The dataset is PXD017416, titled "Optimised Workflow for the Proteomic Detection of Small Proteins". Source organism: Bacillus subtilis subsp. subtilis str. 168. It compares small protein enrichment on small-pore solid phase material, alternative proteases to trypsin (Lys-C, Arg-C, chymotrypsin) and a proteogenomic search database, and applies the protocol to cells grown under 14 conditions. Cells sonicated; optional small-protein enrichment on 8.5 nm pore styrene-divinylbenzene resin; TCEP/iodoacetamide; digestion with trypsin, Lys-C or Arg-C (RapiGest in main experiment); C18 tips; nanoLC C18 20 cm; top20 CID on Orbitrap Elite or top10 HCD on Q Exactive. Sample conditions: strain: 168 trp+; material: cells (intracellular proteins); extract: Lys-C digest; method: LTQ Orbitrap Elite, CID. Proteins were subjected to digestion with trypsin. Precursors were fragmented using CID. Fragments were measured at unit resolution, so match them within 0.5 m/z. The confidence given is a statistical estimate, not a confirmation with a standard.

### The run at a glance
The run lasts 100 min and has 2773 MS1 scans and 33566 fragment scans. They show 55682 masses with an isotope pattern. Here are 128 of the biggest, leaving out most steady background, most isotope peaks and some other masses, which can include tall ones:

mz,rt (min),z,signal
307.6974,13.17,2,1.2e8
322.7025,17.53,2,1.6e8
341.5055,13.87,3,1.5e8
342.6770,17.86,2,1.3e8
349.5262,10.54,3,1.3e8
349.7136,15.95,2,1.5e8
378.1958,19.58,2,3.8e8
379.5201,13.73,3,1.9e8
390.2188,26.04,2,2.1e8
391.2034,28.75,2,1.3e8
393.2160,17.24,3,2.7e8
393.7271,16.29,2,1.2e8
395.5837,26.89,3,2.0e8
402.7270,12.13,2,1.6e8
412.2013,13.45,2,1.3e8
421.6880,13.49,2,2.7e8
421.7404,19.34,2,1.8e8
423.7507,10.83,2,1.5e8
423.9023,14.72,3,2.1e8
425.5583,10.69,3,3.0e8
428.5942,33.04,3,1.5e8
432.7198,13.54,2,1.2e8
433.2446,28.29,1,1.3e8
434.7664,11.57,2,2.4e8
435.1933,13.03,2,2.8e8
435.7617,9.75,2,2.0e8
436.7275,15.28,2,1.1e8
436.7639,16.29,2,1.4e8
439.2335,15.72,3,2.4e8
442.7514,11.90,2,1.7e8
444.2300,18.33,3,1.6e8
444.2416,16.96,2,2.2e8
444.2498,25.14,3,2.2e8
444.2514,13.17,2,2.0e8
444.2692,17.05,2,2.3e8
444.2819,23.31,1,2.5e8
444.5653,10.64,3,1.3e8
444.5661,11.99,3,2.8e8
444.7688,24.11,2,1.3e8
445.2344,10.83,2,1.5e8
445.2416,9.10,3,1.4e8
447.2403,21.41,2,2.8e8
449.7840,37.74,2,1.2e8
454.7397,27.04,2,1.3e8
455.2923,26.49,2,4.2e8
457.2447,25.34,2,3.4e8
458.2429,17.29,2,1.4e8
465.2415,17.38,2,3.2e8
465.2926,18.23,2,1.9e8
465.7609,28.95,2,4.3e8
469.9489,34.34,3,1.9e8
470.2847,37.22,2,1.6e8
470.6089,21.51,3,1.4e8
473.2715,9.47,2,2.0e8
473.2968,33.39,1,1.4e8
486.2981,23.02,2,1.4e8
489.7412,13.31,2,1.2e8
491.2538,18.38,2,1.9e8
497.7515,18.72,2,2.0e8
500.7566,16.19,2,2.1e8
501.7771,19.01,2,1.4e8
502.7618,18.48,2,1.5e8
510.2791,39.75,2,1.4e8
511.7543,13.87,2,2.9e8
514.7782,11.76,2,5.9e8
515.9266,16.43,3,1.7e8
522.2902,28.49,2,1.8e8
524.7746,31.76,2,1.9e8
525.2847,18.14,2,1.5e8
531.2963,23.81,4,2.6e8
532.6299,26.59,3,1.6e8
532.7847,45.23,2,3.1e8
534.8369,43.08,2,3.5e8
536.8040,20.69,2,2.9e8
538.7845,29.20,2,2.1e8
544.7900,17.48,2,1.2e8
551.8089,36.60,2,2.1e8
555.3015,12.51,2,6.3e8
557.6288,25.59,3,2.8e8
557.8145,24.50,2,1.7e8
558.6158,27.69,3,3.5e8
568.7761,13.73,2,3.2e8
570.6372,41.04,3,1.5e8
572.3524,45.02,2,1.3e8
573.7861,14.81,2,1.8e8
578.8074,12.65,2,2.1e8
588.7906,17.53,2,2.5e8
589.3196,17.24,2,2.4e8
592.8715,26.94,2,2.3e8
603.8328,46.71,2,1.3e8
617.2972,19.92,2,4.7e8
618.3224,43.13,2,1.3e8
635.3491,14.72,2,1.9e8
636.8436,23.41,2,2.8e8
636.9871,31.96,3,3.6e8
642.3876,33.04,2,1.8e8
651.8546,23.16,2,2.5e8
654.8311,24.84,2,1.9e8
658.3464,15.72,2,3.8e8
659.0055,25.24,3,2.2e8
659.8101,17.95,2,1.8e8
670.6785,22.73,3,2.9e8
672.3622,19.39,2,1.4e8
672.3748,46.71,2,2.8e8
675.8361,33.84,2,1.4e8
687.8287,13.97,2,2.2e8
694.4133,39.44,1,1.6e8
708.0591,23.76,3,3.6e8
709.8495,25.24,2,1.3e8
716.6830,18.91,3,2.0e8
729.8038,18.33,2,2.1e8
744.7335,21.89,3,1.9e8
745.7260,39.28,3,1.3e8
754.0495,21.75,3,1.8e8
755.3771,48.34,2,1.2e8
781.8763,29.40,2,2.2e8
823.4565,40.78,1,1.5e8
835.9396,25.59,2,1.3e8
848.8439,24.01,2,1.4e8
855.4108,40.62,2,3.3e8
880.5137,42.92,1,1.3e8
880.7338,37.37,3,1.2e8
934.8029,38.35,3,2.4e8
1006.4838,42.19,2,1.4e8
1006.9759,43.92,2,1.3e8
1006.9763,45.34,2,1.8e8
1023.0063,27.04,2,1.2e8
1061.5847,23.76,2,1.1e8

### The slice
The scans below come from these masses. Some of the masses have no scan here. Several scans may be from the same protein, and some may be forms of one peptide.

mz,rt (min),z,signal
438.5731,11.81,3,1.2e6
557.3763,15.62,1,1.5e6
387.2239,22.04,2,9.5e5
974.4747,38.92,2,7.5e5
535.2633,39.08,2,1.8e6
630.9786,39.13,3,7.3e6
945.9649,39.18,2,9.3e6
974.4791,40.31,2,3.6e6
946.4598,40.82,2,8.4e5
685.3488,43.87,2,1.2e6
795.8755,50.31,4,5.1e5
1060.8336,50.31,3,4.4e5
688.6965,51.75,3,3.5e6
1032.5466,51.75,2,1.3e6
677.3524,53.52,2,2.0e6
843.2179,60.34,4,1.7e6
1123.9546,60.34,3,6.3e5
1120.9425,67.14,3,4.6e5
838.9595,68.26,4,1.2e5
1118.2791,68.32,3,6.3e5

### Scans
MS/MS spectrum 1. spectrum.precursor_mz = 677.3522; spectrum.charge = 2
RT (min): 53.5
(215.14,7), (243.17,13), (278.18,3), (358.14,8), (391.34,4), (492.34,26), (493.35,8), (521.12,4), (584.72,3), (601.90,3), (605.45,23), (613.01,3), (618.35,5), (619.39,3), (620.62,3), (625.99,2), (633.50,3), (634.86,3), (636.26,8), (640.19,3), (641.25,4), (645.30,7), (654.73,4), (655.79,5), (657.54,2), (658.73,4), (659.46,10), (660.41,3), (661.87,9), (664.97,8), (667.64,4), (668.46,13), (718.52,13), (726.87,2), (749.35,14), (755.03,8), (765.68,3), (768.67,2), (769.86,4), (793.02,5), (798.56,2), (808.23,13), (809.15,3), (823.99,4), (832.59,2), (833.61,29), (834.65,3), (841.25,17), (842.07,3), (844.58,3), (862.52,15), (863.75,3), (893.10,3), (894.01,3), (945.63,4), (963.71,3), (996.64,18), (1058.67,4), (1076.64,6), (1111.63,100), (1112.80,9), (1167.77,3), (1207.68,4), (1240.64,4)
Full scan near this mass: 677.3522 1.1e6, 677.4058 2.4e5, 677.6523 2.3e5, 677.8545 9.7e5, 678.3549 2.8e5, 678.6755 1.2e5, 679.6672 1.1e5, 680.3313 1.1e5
Annotated peaks: a2 at 215.14, b2 at 243.17, y2 at 278.18, b3 at 358.14, y3 at 391.34, y4 at 492.34, y5 at 605.45, b5-H2O at 618.35, b5 at 636.26, precursor-H2O++ at 668.46, y6 at 718.52, b6 at 749.35, y7 at 833.61, y7 M+1 at 834.65, b7 at 862.52, y8 at 996.64, b9-H2O at 1058.67, b9 at 1076.64, y9 at 1111.63, y9 M+1 at 1112.80, b10 at 1207.68, y10 at 1240.64
Assignment: LEDYDILTLMK - 99%

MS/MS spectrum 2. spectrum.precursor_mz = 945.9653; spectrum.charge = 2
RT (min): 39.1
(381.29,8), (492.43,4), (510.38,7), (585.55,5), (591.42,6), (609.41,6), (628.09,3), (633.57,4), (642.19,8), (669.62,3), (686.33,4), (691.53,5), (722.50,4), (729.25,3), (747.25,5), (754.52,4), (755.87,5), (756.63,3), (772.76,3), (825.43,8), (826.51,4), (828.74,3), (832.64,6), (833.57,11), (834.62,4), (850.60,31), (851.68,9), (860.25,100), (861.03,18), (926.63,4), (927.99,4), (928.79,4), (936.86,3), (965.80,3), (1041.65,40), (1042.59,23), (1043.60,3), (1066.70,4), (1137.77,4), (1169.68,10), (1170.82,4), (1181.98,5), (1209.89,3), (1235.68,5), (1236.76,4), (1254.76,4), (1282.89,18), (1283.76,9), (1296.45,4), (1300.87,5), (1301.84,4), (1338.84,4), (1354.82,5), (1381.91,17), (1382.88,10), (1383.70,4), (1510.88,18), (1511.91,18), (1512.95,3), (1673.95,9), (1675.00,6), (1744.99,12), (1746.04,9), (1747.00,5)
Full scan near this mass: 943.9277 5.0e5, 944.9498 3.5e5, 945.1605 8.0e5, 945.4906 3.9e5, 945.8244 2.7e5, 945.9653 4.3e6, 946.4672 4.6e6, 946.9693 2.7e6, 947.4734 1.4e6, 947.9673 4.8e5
Annotated peaks: y3 at 381.29, y4-H2O at 492.43, y4 at 510.38, y5 at 609.41, y6 at 722.50, y12++ at 729.25, b6 at 754.52, b7 at 825.43, b7 M+1 at 826.51, y7-H2O at 832.64, y7-NH3 at 833.57, y7-NH3 M+1 at 834.62, y7 at 850.60, y7 M+1 at 851.68, y14++ at 860.25, b8 at 926.63, b9 at 1041.65, b9 M+1 at 1042.59, y9 at 1066.70, y10 at 1137.77, b10 at 1169.68, b10 M+1 at 1170.82, a11 at 1254.76, b11 at 1282.89, y11 at 1300.87, y11 M+1 at 1301.84, b12 at 1381.91, b12 M+1 at 1382.88, b13 at 1510.88, b13 M+1 at 1511.91, b14 at 1673.95, b14 M+1 at 1675.00, b15 at 1744.99, b15 M+1 at 1746.04
Assignment: GDVYRYATDQIVEYAK - 99%

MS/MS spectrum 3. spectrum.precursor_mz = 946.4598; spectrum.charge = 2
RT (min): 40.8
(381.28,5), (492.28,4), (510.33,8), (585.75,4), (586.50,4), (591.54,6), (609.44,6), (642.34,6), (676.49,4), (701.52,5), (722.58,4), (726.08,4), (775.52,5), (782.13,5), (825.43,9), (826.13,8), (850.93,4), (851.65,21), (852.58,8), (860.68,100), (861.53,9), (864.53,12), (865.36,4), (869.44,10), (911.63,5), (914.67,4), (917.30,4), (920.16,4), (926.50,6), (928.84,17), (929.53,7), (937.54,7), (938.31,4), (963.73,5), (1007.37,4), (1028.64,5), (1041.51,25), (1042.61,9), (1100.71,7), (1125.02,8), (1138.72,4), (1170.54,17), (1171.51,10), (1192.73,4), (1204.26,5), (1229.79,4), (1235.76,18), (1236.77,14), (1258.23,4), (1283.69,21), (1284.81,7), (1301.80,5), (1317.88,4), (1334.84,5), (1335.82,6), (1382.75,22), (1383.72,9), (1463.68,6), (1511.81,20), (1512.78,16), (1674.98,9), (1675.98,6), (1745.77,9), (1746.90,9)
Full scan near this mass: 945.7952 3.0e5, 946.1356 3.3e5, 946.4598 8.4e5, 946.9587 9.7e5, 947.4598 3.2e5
Compared with scan 2, this peptide measures about 0.99 Da heavier. The peaks in common include that scan's b7, b8, b9, y3, y4, y5, y6 and y14++.
Annotated peaks: y3 at 381.28, y4-H2O at 492.28, y4 at 510.33, y5 at 609.44, y6 at 722.58, b7 at 825.43, y7 or y14-H2O++ at 851.65, y14++ at 860.68, b15-H2O++ at 864.53, b8 at 926.50, precursor-H2O++ at 937.54, b9 at 1041.51, b9 M+1 at 1042.61, y10 at 1138.72, b10 at 1170.54, b10 M+1 at 1171.51, b11 at 1283.69, b11 M+1 at 1284.81, y11 at 1301.80, b12 at 1382.75, b12 M+1 at 1383.72, b13 at 1511.81, b13 M+1 at 1512.78, b14 at 1674.98, b14 M+1 at 1675.98, b15 at 1745.77, b15 M+1 at 1746.90
Assignment: GDVYRYATDQ[Deamidated]IVEYAK - 99%

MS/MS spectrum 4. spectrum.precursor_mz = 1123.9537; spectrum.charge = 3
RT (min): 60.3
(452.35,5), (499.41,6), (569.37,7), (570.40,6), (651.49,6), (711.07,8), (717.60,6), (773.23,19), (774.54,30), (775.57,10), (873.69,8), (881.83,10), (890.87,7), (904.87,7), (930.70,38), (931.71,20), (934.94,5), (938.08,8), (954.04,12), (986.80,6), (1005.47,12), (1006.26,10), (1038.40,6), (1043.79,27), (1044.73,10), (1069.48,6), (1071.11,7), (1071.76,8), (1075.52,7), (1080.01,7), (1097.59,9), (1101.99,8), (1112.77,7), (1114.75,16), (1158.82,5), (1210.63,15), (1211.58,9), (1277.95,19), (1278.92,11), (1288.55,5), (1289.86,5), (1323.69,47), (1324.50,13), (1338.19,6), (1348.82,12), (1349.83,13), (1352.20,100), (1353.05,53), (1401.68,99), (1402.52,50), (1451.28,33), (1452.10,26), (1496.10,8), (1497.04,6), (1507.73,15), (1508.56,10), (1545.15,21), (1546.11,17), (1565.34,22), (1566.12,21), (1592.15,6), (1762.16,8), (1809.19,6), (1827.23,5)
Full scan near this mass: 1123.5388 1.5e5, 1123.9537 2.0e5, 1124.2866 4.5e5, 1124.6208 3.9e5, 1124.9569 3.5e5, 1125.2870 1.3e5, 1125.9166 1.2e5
Annotated peaks: b4-H2O at 452.35, y4 at 499.41, b5 at 569.37, b6-NH3 at 651.49, y6 at 717.60, y15++ at 773.23, y7 at 774.54, y7 M+1 at 775.57, y8 at 873.69, y17++ at 881.83, y9 at 930.70, y9 M+1 at 931.71, y27+++ at 934.94, y18++ at 938.08, y29+++ or b10-NH3 at 1005.47, y10 at 1043.79, y10 M+1 at 1044.73, y11 at 1114.75, y23++ at 1210.63, y12 at 1277.95, y12 M+1 at 1278.92, b25-H2O++ at 1289.86, y25++ at 1323.69, y13 at 1348.82, y26++ at 1352.20, y27++ at 1401.68, y28++ at 1451.28, b14 at 1496.10, b14 M+1 at 1497.04, y29++ at 1507.73, y15 at 1545.15, y15 M+1 at 1546.11, y30++ at 1565.34, b15-NH3 at 1592.15, y17 at 1762.16
Assignment: QIDLVVGPEARGFIIGC[Carbamidomethyl]PVAYALGVGFAPVRK - 99%

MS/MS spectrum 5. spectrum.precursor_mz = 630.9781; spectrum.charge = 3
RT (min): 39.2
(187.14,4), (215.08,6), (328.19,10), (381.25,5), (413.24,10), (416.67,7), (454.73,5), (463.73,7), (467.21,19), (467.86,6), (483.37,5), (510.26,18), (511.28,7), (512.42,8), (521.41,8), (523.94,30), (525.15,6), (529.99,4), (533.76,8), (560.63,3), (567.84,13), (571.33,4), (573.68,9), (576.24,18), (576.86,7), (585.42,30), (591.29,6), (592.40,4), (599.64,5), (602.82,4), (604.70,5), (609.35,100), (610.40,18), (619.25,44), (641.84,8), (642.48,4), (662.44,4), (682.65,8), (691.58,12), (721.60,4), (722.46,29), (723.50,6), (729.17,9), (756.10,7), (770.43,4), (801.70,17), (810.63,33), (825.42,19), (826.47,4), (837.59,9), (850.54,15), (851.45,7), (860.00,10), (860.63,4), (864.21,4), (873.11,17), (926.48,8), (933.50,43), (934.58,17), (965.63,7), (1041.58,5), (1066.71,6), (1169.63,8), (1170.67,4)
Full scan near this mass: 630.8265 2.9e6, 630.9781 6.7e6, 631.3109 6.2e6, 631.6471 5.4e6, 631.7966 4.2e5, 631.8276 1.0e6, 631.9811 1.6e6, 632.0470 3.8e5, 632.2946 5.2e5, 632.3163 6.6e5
Same neutral mass as scan 2, at another charge and at about the same time. Recurring here: that scan's y3, y4, y5, y6, y7, y9, y12++ and y14++.
Annotated peaks: y3 at 381.25, b7++ at 413.24, b8-H2O++ at 454.73, b8++ at 463.73, y8++ at 483.37, y4 at 510.26, y4 M+1 at 511.28, b9++ at 521.41, y9++ at 533.76, y14+++ at 573.68, b10-H2O++ at 576.24, b10++ at 585.42, y5 at 609.35, y5 M+1 at 610.40, b12++ at 691.58, y6 at 722.46, y6 M+1 at 723.50, y12++ at 729.17, b13++ at 756.10, y13++ at 810.63, b7 at 825.42, b7 M+1 at 826.47, b14++ at 837.59, y7 at 850.54, y7 M+1 at 851.45, y14++ at 860.00, b15++ at 873.11, b8 at 926.48, y8 at 965.63, b9 at 1041.58, y9 at 1066.71, b10 at 1169.63, b10 M+1 at 1170.67
Assignment: GDVYRYATDQIVEYAK - 99%

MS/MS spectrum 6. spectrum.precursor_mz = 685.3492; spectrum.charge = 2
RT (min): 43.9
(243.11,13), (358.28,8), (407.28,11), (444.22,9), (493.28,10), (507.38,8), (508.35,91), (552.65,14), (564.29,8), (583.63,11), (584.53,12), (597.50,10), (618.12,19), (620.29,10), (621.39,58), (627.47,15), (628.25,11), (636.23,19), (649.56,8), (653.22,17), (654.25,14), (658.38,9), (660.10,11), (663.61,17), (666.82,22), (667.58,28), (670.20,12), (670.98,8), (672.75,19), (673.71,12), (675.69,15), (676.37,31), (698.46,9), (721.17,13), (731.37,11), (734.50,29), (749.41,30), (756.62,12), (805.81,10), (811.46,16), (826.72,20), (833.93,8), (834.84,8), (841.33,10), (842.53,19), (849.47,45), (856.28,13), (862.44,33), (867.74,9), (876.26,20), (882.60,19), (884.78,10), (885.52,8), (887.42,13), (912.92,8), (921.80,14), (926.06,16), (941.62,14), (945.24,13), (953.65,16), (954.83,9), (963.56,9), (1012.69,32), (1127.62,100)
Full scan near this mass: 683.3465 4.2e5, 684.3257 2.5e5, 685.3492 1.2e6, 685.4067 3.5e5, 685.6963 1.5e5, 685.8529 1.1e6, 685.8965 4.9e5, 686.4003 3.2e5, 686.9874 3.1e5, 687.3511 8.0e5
Relative to scan 1, this peptide measures about 15.99 Da heavier. The peaks in common include that scan's b2, b3, b5, b6 and b7. Shifted by that mass: that scan's y3 to 407.28, y4 to 508.35, y5 to 621.39, y6 to 734.50, y7 to 849.47.
Annotated peaks: b2 at 243.11, b3 at 358.28, y3 at 407.28, a4 at 493.28, y4 at 508.35, y9++ at 564.29, y5 at 621.39, b5 at 636.23, precursor-H2O++ at 676.37, b6-H2O at 731.37, y6 at 734.50, b6 at 749.41, y7 at 849.47, b7 at 862.44, b8 at 963.56, y8 at 1012.69, y9 at 1127.62
Assignment: LEDYDILTLM[Oxidation]K - 99%

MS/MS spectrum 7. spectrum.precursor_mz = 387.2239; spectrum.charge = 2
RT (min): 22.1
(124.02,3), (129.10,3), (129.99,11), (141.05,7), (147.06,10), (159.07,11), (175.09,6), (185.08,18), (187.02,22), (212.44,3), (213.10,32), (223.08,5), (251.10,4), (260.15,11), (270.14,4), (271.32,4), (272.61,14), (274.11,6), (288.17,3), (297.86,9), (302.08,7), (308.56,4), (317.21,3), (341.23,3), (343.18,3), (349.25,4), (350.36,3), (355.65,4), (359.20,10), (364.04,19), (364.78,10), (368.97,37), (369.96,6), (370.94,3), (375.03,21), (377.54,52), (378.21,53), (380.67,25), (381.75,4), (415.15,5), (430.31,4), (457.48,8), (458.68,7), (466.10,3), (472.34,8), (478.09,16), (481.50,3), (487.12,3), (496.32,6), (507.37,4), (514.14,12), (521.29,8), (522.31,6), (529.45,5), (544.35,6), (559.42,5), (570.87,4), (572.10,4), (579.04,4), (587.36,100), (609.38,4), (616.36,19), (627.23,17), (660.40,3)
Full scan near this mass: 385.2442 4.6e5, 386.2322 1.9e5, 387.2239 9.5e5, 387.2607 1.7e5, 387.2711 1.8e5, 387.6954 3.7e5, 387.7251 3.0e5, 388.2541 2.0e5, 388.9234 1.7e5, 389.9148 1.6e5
Annotated peaks: y1-H2O at 129.10, y1-NH3 at 129.99, y1 at 147.06, a2 at 159.07, b2 at 187.02, y2 at 260.15, a3 at 274.11, b3 at 302.08, y3-H2O at 341.23, y3 at 359.20, precursor-H2O++ at 378.21, b4 at 415.15, y4 at 472.34, b5 at 514.14, y5 at 587.36, b6 at 627.23
Assignment: GEDLVIK - 70% or GELDVIK - 25%
Different peptides fit this precursor.

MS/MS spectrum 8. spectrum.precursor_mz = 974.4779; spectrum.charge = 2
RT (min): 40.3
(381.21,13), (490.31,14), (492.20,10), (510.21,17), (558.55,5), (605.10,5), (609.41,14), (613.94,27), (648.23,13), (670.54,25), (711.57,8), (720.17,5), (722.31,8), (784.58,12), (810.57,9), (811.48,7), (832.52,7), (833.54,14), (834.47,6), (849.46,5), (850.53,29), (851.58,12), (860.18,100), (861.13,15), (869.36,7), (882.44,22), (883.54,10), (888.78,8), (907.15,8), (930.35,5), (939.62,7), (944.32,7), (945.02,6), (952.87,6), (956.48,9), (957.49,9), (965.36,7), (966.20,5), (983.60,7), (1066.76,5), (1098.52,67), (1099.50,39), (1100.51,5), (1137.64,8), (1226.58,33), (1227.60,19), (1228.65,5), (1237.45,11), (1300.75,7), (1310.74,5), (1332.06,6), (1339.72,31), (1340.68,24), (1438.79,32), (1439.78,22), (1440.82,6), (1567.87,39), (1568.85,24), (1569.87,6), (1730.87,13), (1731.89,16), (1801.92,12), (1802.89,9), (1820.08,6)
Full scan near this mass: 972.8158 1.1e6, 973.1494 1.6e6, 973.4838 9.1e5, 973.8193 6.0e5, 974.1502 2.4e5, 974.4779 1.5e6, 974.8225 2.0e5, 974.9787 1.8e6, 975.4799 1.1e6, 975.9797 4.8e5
Relative to scan 2, this peptide measures about 57.03 Da heavier. Recurring here: scan 2's y4, y5, y6, y7, y9, y10, y11 and y14++. Shifted by that mass: that scan's b7 to 882.44, b8 to 983.60, b9 to 1098.52, b10 to 1226.58, b11 to 1339.72.
Annotated peaks: y3 at 381.21, b4 at 492.20, y4 at 510.21, y5 at 609.41, b10++ at 613.94, b5 at 648.23, b11++ at 670.54, y6 at 722.31, b13++ at 784.58, y13++ at 810.57, y7-H2O at 832.52, y7-NH3 at 833.54, y7-NH3 M+1 at 834.47, y7 at 850.53, y7 M+1 at 851.58, y14++ at 860.18, b7 at 882.44, b7 M+1 at 883.54, b8 at 983.60, y9 at 1066.76, b9 at 1098.52, b9 M+1 at 1099.50, y10 at 1137.64, b10 at 1226.58, b10 M+1 at 1227.60, y11 at 1300.75, b11 at 1339.72, b11 M+1 at 1340.68, b12 at 1438.79, b13 at 1567.87, b13 M+1 at 1568.85, b14 at 1730.87, b14 M+1 at 1731.89, b15 at 1801.92, b15 M+1 at 1802.89
Assignment: [Carbamidomethyl]-GDVYRYATDQIVEYAK - 65% or GD[Carbamidomethyl]VYRYATDQIVEYAK - 10% or something unlisted - 25%
The site of the modification is ambiguous.

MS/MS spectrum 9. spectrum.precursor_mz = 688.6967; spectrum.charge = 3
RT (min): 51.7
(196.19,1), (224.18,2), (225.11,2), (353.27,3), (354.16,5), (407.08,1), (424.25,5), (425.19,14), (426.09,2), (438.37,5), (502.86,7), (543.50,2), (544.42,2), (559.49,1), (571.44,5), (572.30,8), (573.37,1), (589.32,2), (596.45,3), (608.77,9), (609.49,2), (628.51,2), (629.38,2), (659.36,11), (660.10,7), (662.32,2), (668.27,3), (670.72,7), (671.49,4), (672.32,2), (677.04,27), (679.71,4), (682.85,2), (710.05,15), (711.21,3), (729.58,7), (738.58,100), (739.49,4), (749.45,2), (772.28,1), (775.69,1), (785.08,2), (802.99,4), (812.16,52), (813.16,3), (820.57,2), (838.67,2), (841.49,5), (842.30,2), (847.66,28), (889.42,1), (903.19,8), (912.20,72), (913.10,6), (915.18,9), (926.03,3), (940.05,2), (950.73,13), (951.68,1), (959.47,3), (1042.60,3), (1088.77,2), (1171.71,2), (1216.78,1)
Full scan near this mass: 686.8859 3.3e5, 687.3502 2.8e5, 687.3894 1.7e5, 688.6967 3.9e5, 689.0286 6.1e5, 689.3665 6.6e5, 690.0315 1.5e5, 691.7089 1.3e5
Annotated peaks: b3-H2O at 353.27, b3-NH3 at 354.16, b4-H2O at 424.25, b4-NH3 at 425.19, b4-NH3 M+1 at 426.09, y7++ at 438.37, y8++ at 502.86, b5-NH3 at 572.30, b5-NH3 M+1 at 573.37, y10++ at 608.77, b6-NH3 at 629.38, y11++ at 659.36, precursor-H2O+++ at 682.85, y12++ at 710.05, y13++ at 738.58, y14-H2O++ at 802.99, y14++ at 812.16, b15-H2O++ at 841.49, y15++ at 847.66, y16++ at 912.20, b16-H2O++ at 915.18, b17-H2O++ at 950.73
Assignment: QIEAFGTTPDELRQLFAK - 99%

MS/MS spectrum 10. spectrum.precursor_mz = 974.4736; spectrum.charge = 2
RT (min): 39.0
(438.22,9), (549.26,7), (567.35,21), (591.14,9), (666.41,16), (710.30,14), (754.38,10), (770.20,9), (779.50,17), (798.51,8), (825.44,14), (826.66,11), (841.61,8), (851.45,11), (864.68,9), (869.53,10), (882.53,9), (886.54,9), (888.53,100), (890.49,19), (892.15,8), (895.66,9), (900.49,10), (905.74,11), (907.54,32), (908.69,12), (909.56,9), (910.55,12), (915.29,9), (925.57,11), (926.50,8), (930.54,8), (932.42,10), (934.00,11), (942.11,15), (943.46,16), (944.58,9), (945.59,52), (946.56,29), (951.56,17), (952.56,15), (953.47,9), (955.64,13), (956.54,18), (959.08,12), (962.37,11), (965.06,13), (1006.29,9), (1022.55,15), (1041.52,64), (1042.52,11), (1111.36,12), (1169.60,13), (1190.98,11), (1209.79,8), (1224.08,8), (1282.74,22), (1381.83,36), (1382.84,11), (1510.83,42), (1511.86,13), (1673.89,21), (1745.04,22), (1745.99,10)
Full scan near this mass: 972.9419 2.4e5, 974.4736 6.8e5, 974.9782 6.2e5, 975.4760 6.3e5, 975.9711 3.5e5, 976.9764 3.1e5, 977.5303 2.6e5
Annotated peaks: none made
Assignment: unidentified

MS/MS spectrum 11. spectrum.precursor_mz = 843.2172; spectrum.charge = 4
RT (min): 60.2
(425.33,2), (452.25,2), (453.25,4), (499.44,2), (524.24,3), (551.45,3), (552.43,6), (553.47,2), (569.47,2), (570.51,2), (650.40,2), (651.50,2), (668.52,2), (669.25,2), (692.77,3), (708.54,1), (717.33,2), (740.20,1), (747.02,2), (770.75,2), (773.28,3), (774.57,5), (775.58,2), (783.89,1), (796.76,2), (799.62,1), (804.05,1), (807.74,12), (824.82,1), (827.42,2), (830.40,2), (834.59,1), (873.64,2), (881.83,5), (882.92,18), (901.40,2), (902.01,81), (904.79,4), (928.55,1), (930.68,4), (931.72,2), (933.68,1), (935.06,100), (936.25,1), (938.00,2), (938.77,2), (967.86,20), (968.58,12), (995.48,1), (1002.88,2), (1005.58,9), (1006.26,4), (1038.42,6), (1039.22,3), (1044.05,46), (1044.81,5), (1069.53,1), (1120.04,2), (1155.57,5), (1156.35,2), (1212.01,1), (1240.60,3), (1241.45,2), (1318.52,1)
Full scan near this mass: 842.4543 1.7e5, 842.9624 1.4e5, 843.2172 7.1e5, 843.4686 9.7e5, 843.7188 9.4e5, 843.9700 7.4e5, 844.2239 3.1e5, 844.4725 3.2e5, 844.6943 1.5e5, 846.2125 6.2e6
Same neutral mass as scan 4, at another charge and at about the same time. The peaks in common include scan 4's b5, y4, y7, y9, y15++, y17++ and y18++.
Annotated peaks: b4-NH3 at 453.25, y4 at 499.44, b5-H2O at 551.45, b5 at 569.47, b6-H2O at 650.40, b6-NH3 at 651.50, y15++ at 773.28, y7 at 774.57, y7 M+1 at 775.58, y17++ at 881.83, y25+++ at 882.92, y9 at 930.68, y9 M+1 at 931.72, y18++ at 938.00, y28+++ at 967.86, b10-NH3 or y29+++ at 1005.58, y30+++ or y10 at 1044.05
Assignment: QIDLVVGPEARGFIIGC[Carbamidomethyl]PVAYALGVGFAPVRK - 99%

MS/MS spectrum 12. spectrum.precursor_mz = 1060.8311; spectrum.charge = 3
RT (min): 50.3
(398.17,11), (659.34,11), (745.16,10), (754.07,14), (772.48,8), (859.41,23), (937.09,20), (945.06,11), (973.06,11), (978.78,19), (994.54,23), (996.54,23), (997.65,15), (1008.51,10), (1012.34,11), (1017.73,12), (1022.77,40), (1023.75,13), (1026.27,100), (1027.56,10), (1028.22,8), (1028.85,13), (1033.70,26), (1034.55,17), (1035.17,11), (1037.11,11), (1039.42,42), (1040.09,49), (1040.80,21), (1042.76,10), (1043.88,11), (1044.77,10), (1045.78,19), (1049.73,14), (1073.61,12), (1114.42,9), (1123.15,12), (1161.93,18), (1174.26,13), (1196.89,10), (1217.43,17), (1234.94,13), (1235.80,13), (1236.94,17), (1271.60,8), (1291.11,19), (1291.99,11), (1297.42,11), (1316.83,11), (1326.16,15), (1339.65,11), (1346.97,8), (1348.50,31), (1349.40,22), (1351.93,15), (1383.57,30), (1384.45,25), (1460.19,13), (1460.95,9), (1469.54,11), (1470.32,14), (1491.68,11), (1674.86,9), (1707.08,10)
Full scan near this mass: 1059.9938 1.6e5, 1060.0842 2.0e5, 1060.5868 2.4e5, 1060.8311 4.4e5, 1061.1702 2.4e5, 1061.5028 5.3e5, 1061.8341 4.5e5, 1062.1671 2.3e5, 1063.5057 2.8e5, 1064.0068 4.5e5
Annotated peaks: y4-H2O at 398.17, y7 at 659.34, y14++ at 754.07, y8 at 772.48, y9 at 859.41, y25+++ at 937.09, y10 at 996.54, y10 M+1 at 997.65, b28+++ at 1012.34, b18-H2O++ at 1027.56, b10 at 1073.61, y20++ at 1123.15, b20++ at 1161.93, y22++ at 1217.43, b23++ at 1297.42, b24-H2O++ at 1316.83, y24++ at 1348.50, b25++ at 1383.57, b27-H2O++ at 1460.19, b27++ at 1469.54, b15 at 1674.86
Assignment: VTGDIDFSTHPM[Oxidation]LEDYSFLHSIAGDATPK - 90%

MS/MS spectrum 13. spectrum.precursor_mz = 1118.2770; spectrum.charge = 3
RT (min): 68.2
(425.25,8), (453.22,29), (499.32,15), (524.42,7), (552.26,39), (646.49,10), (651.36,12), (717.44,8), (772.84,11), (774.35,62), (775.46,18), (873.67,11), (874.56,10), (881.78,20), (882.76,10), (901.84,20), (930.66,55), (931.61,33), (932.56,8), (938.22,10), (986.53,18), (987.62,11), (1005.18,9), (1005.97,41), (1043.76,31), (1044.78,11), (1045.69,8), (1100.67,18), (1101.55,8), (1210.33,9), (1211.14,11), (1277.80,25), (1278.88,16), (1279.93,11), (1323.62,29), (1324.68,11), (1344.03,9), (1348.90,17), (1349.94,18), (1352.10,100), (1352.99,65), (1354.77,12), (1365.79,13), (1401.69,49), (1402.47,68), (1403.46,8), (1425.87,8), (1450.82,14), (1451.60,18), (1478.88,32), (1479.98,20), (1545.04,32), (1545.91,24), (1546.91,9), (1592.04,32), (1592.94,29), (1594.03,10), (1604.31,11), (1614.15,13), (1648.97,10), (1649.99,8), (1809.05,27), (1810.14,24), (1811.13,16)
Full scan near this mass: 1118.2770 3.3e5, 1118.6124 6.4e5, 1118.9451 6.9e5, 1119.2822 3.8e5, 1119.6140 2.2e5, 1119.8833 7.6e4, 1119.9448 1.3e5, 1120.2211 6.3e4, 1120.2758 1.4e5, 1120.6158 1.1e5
Relative to scan 4, this peptide measures about 17.03 Da lighter. Shared peaks include scan 4's y13, y15, y17++, y18++, y23++, y25++, y26++ and y27++. Moved by the same mass: scan 4's b5 to 552.26, b14 to 1478.88.
Annotated peaks: b4 at 453.22, y4 at 499.32, a5 at 524.42, b5 at 552.26, b6 at 651.36, y6 at 717.44, y8 at 873.67, y17++ at 881.78, y26+++ at 901.84, y9 at 930.66, y9 M+1 at 931.61, y18++ at 938.22, y10 at 1043.76, y10 M+1 at 1044.78, y23++ at 1210.33, y12 at 1277.80, y12 M+1 at 1278.88, y25++ at 1323.62, y13 at 1348.90, y26++ at 1352.10, b13 at 1365.79, y27++ at 1401.69, y28++ or a14 at 1450.82, b14 at 1478.88, b14 M+1 at 1479.98, y15 at 1545.04, y15 M+1 at 1545.91, b15 at 1592.04, b15 M+1 at 1592.94, b31++ at 1604.31, b16 at 1648.97, b16 M+1 at 1649.99, b17 at 1809.05, b17 M+1 at 1810.14
Assignment: [Gln->pyro-Glu]-QIDLVVGPEARGFIIGC[Carbamidomethyl]PVAYALGVGFAPVRK - 99%

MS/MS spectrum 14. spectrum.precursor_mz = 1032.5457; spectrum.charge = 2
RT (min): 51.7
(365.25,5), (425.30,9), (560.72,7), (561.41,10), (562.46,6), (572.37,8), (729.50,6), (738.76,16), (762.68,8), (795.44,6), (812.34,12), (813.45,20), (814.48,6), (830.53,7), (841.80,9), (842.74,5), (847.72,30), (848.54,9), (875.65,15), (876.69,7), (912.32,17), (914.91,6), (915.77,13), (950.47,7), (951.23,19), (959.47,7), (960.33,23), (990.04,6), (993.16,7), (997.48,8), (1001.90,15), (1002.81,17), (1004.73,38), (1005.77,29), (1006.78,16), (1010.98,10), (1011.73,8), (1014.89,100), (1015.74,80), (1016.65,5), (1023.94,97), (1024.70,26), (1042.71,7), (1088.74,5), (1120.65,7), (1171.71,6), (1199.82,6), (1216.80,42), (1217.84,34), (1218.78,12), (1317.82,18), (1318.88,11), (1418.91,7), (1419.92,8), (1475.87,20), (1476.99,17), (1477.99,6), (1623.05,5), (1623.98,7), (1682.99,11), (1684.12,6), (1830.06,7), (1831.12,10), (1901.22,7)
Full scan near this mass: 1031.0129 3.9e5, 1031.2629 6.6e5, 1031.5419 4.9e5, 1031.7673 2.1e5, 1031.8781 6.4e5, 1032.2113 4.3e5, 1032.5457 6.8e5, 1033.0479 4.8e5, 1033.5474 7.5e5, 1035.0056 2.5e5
The same neutral mass as scan 9, in a different charge state and at about the same time. The peaks in common include scan 9's y13++, y14++, y15++ and y16++.
Annotated peaks: y3 at 365.25, b4-NH3 at 425.30, a5 at 561.41, b5-NH3 at 572.37, y13++ at 738.76, y6 at 762.68, y14++ at 812.34, b8-H2O at 830.53, y15++ at 847.72, b8 at 848.54, y7 at 875.65, y7 M+1 at 876.69, y16++ at 912.32, y8 at 1004.73, y8 M+1 at 1005.77, precursor-H2O++ at 1023.94, b10-H2O at 1042.71, b11-H2O at 1171.71, y10-NH3 at 1199.82, y10 at 1216.80, y10 M+1 at 1217.84, y11 at 1317.82, y11 M+1 at 1318.88, y12 at 1418.91, y13 at 1475.87, y13 M+1 at 1476.99, y14 at 1623.05, b15-NH3 at 1682.99, b15-NH3 M+1 at 1684.12, b16-NH3 at 1830.06, b16-NH3 M+1 at 1831.12
Assignment: QIEAFGTTPDELRQLFAK - 99%

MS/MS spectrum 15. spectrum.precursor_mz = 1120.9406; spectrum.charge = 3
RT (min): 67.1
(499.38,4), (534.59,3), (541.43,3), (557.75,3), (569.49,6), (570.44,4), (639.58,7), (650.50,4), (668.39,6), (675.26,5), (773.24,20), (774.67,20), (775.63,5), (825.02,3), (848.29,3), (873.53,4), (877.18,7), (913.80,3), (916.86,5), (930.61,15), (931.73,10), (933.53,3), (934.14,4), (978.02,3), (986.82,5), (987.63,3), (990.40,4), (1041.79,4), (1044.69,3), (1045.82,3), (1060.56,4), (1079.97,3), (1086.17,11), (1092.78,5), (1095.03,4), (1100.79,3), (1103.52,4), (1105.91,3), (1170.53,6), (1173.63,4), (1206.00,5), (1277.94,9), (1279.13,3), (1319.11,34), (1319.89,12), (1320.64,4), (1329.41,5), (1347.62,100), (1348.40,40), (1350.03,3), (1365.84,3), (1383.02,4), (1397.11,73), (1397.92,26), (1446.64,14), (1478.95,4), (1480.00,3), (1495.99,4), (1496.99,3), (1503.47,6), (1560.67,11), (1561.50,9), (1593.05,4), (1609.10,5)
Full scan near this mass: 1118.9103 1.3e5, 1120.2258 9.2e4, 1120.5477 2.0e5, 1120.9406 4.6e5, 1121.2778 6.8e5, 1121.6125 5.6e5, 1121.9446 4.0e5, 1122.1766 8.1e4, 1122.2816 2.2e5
Against scan 4, this peptide measures about 9.04 Da lighter. The peaks in common include scan 4's b5, b14, y4, y7, y8, y9, y12 and y15++. Moved by the same mass, divided by the ion's charge: scan 4's y17++ to 877.18, y23++ to 1206.00, y25++ to 1319.11, y26++ to 1347.62, y27++ to 1397.11.
Annotated peaks: y4 at 499.38, b5 at 569.49, b6-H2O at 650.50, b6 at 668.39, y15++ at 773.24, y7 at 774.67, y7 M+1 at 775.63, y8 at 873.53, y17++ at 877.18, y9 at 930.61, y9 M+1 at 931.73, y19++ at 990.40, y22++ at 1170.53, y23++ at 1206.00, y12 at 1277.94, y12 M+1 at 1279.13, y25++ at 1319.11, y26++ at 1347.62, b13-NH3 at 1365.84, b13 at 1383.02, y27++ at 1397.11, y28++ at 1446.64, b14-NH3 at 1478.95, b14-NH3 M+1 at 1480.00, b14 at 1495.99, b14 M+1 at 1496.99, y30++ at 1560.67, b15 at 1609.10
Assignment: QIDLVVGPEARGFIIGC[Trioxidation]PVAYALGVGFAPVRK - 85% or something unlisted - 15%

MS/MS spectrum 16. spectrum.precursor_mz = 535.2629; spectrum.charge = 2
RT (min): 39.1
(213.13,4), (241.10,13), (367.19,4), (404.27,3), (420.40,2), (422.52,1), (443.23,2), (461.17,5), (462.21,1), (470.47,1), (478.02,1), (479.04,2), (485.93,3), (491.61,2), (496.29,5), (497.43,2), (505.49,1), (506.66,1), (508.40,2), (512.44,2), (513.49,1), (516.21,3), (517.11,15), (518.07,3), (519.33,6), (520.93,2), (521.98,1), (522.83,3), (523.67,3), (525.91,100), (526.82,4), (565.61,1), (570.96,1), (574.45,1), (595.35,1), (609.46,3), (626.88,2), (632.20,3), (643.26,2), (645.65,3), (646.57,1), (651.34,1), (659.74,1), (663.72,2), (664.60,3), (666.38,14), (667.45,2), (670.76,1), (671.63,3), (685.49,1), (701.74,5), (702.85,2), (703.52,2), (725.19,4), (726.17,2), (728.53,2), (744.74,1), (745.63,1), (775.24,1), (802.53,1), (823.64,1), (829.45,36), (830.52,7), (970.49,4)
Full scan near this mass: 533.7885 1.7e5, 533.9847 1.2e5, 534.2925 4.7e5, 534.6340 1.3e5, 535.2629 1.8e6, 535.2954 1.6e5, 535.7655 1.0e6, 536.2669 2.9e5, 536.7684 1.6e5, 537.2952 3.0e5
Annotated peaks: none made
Assignment: unknown

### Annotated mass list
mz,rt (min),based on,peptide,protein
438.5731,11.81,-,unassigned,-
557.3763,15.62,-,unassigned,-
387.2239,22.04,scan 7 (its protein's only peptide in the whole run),GEDLVIK (uncertain),"rulQ, if the peptide is right (rests on one peptide)"
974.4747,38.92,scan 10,unassigned,-
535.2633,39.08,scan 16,unassigned,-
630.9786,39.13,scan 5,GDVYRYATDQIVEYAK,apt
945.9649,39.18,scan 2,GDVYRYATDQIVEYAK,apt
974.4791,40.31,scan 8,[Carbamidomethyl]-GDVYRYATDQIVEYAK (uncertain),"apt, if the peptide is right"
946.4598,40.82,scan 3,GDVYRYATDQ[Deamidated]IVEYAK,apt
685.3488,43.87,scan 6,LEDYDILTLM[Oxidation]K,apt
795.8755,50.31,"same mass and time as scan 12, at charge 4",VTGDIDFSTHPM[Oxidation]LEDYSFLHSIAGDATPK,yxjG
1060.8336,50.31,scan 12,VTGDIDFSTHPM[Oxidation]LEDYSFLHSIAGDATPK,yxjG
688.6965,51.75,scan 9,QIEAFGTTPDELRQLFAK,yxjG
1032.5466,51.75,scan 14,QIEAFGTTPDELRQLFAK,yxjG
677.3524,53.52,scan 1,LEDYDILTLMK,apt
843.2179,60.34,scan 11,QIDLVVGPEARGFIIGC[Carbamidomethyl]PVAYALGVGFAPVRK,apt
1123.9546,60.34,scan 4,QIDLVVGPEARGFIIGC[Carbamidomethyl]PVAYALGVGFAPVRK,apt
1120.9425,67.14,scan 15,QIDLVVGPEARGFIIGC[Trioxidation]PVAYALGVGFAPVRK,apt
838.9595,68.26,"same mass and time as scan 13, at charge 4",[Gln->pyro-Glu]-QIDLVVGPEARGFIIGC[Carbamidomethyl]PVAYALGVGFAPVRK,apt
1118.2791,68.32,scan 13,[Gln->pyro-Glu]-QIDLVVGPEARGFIIGC[Carbamidomethyl]PVAYALGVGFAPVRK,apt

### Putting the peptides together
- Scans 1, 2, 3, 4, 5, 6, 11, 13 and 15: 3 peptides of Adenine phosphoribosyltransferase (apt, O34443). These scans cover residues 30-45, 48-79 and 159-169 of its 170 residues. Scan 8 may belong here too.
- Scans 9, 12 and 14: 2 peptides of Uncharacterized protein YxjG (yxjG, P42318). These scans cover residues 118-146 and 214-231 of its 378 residues.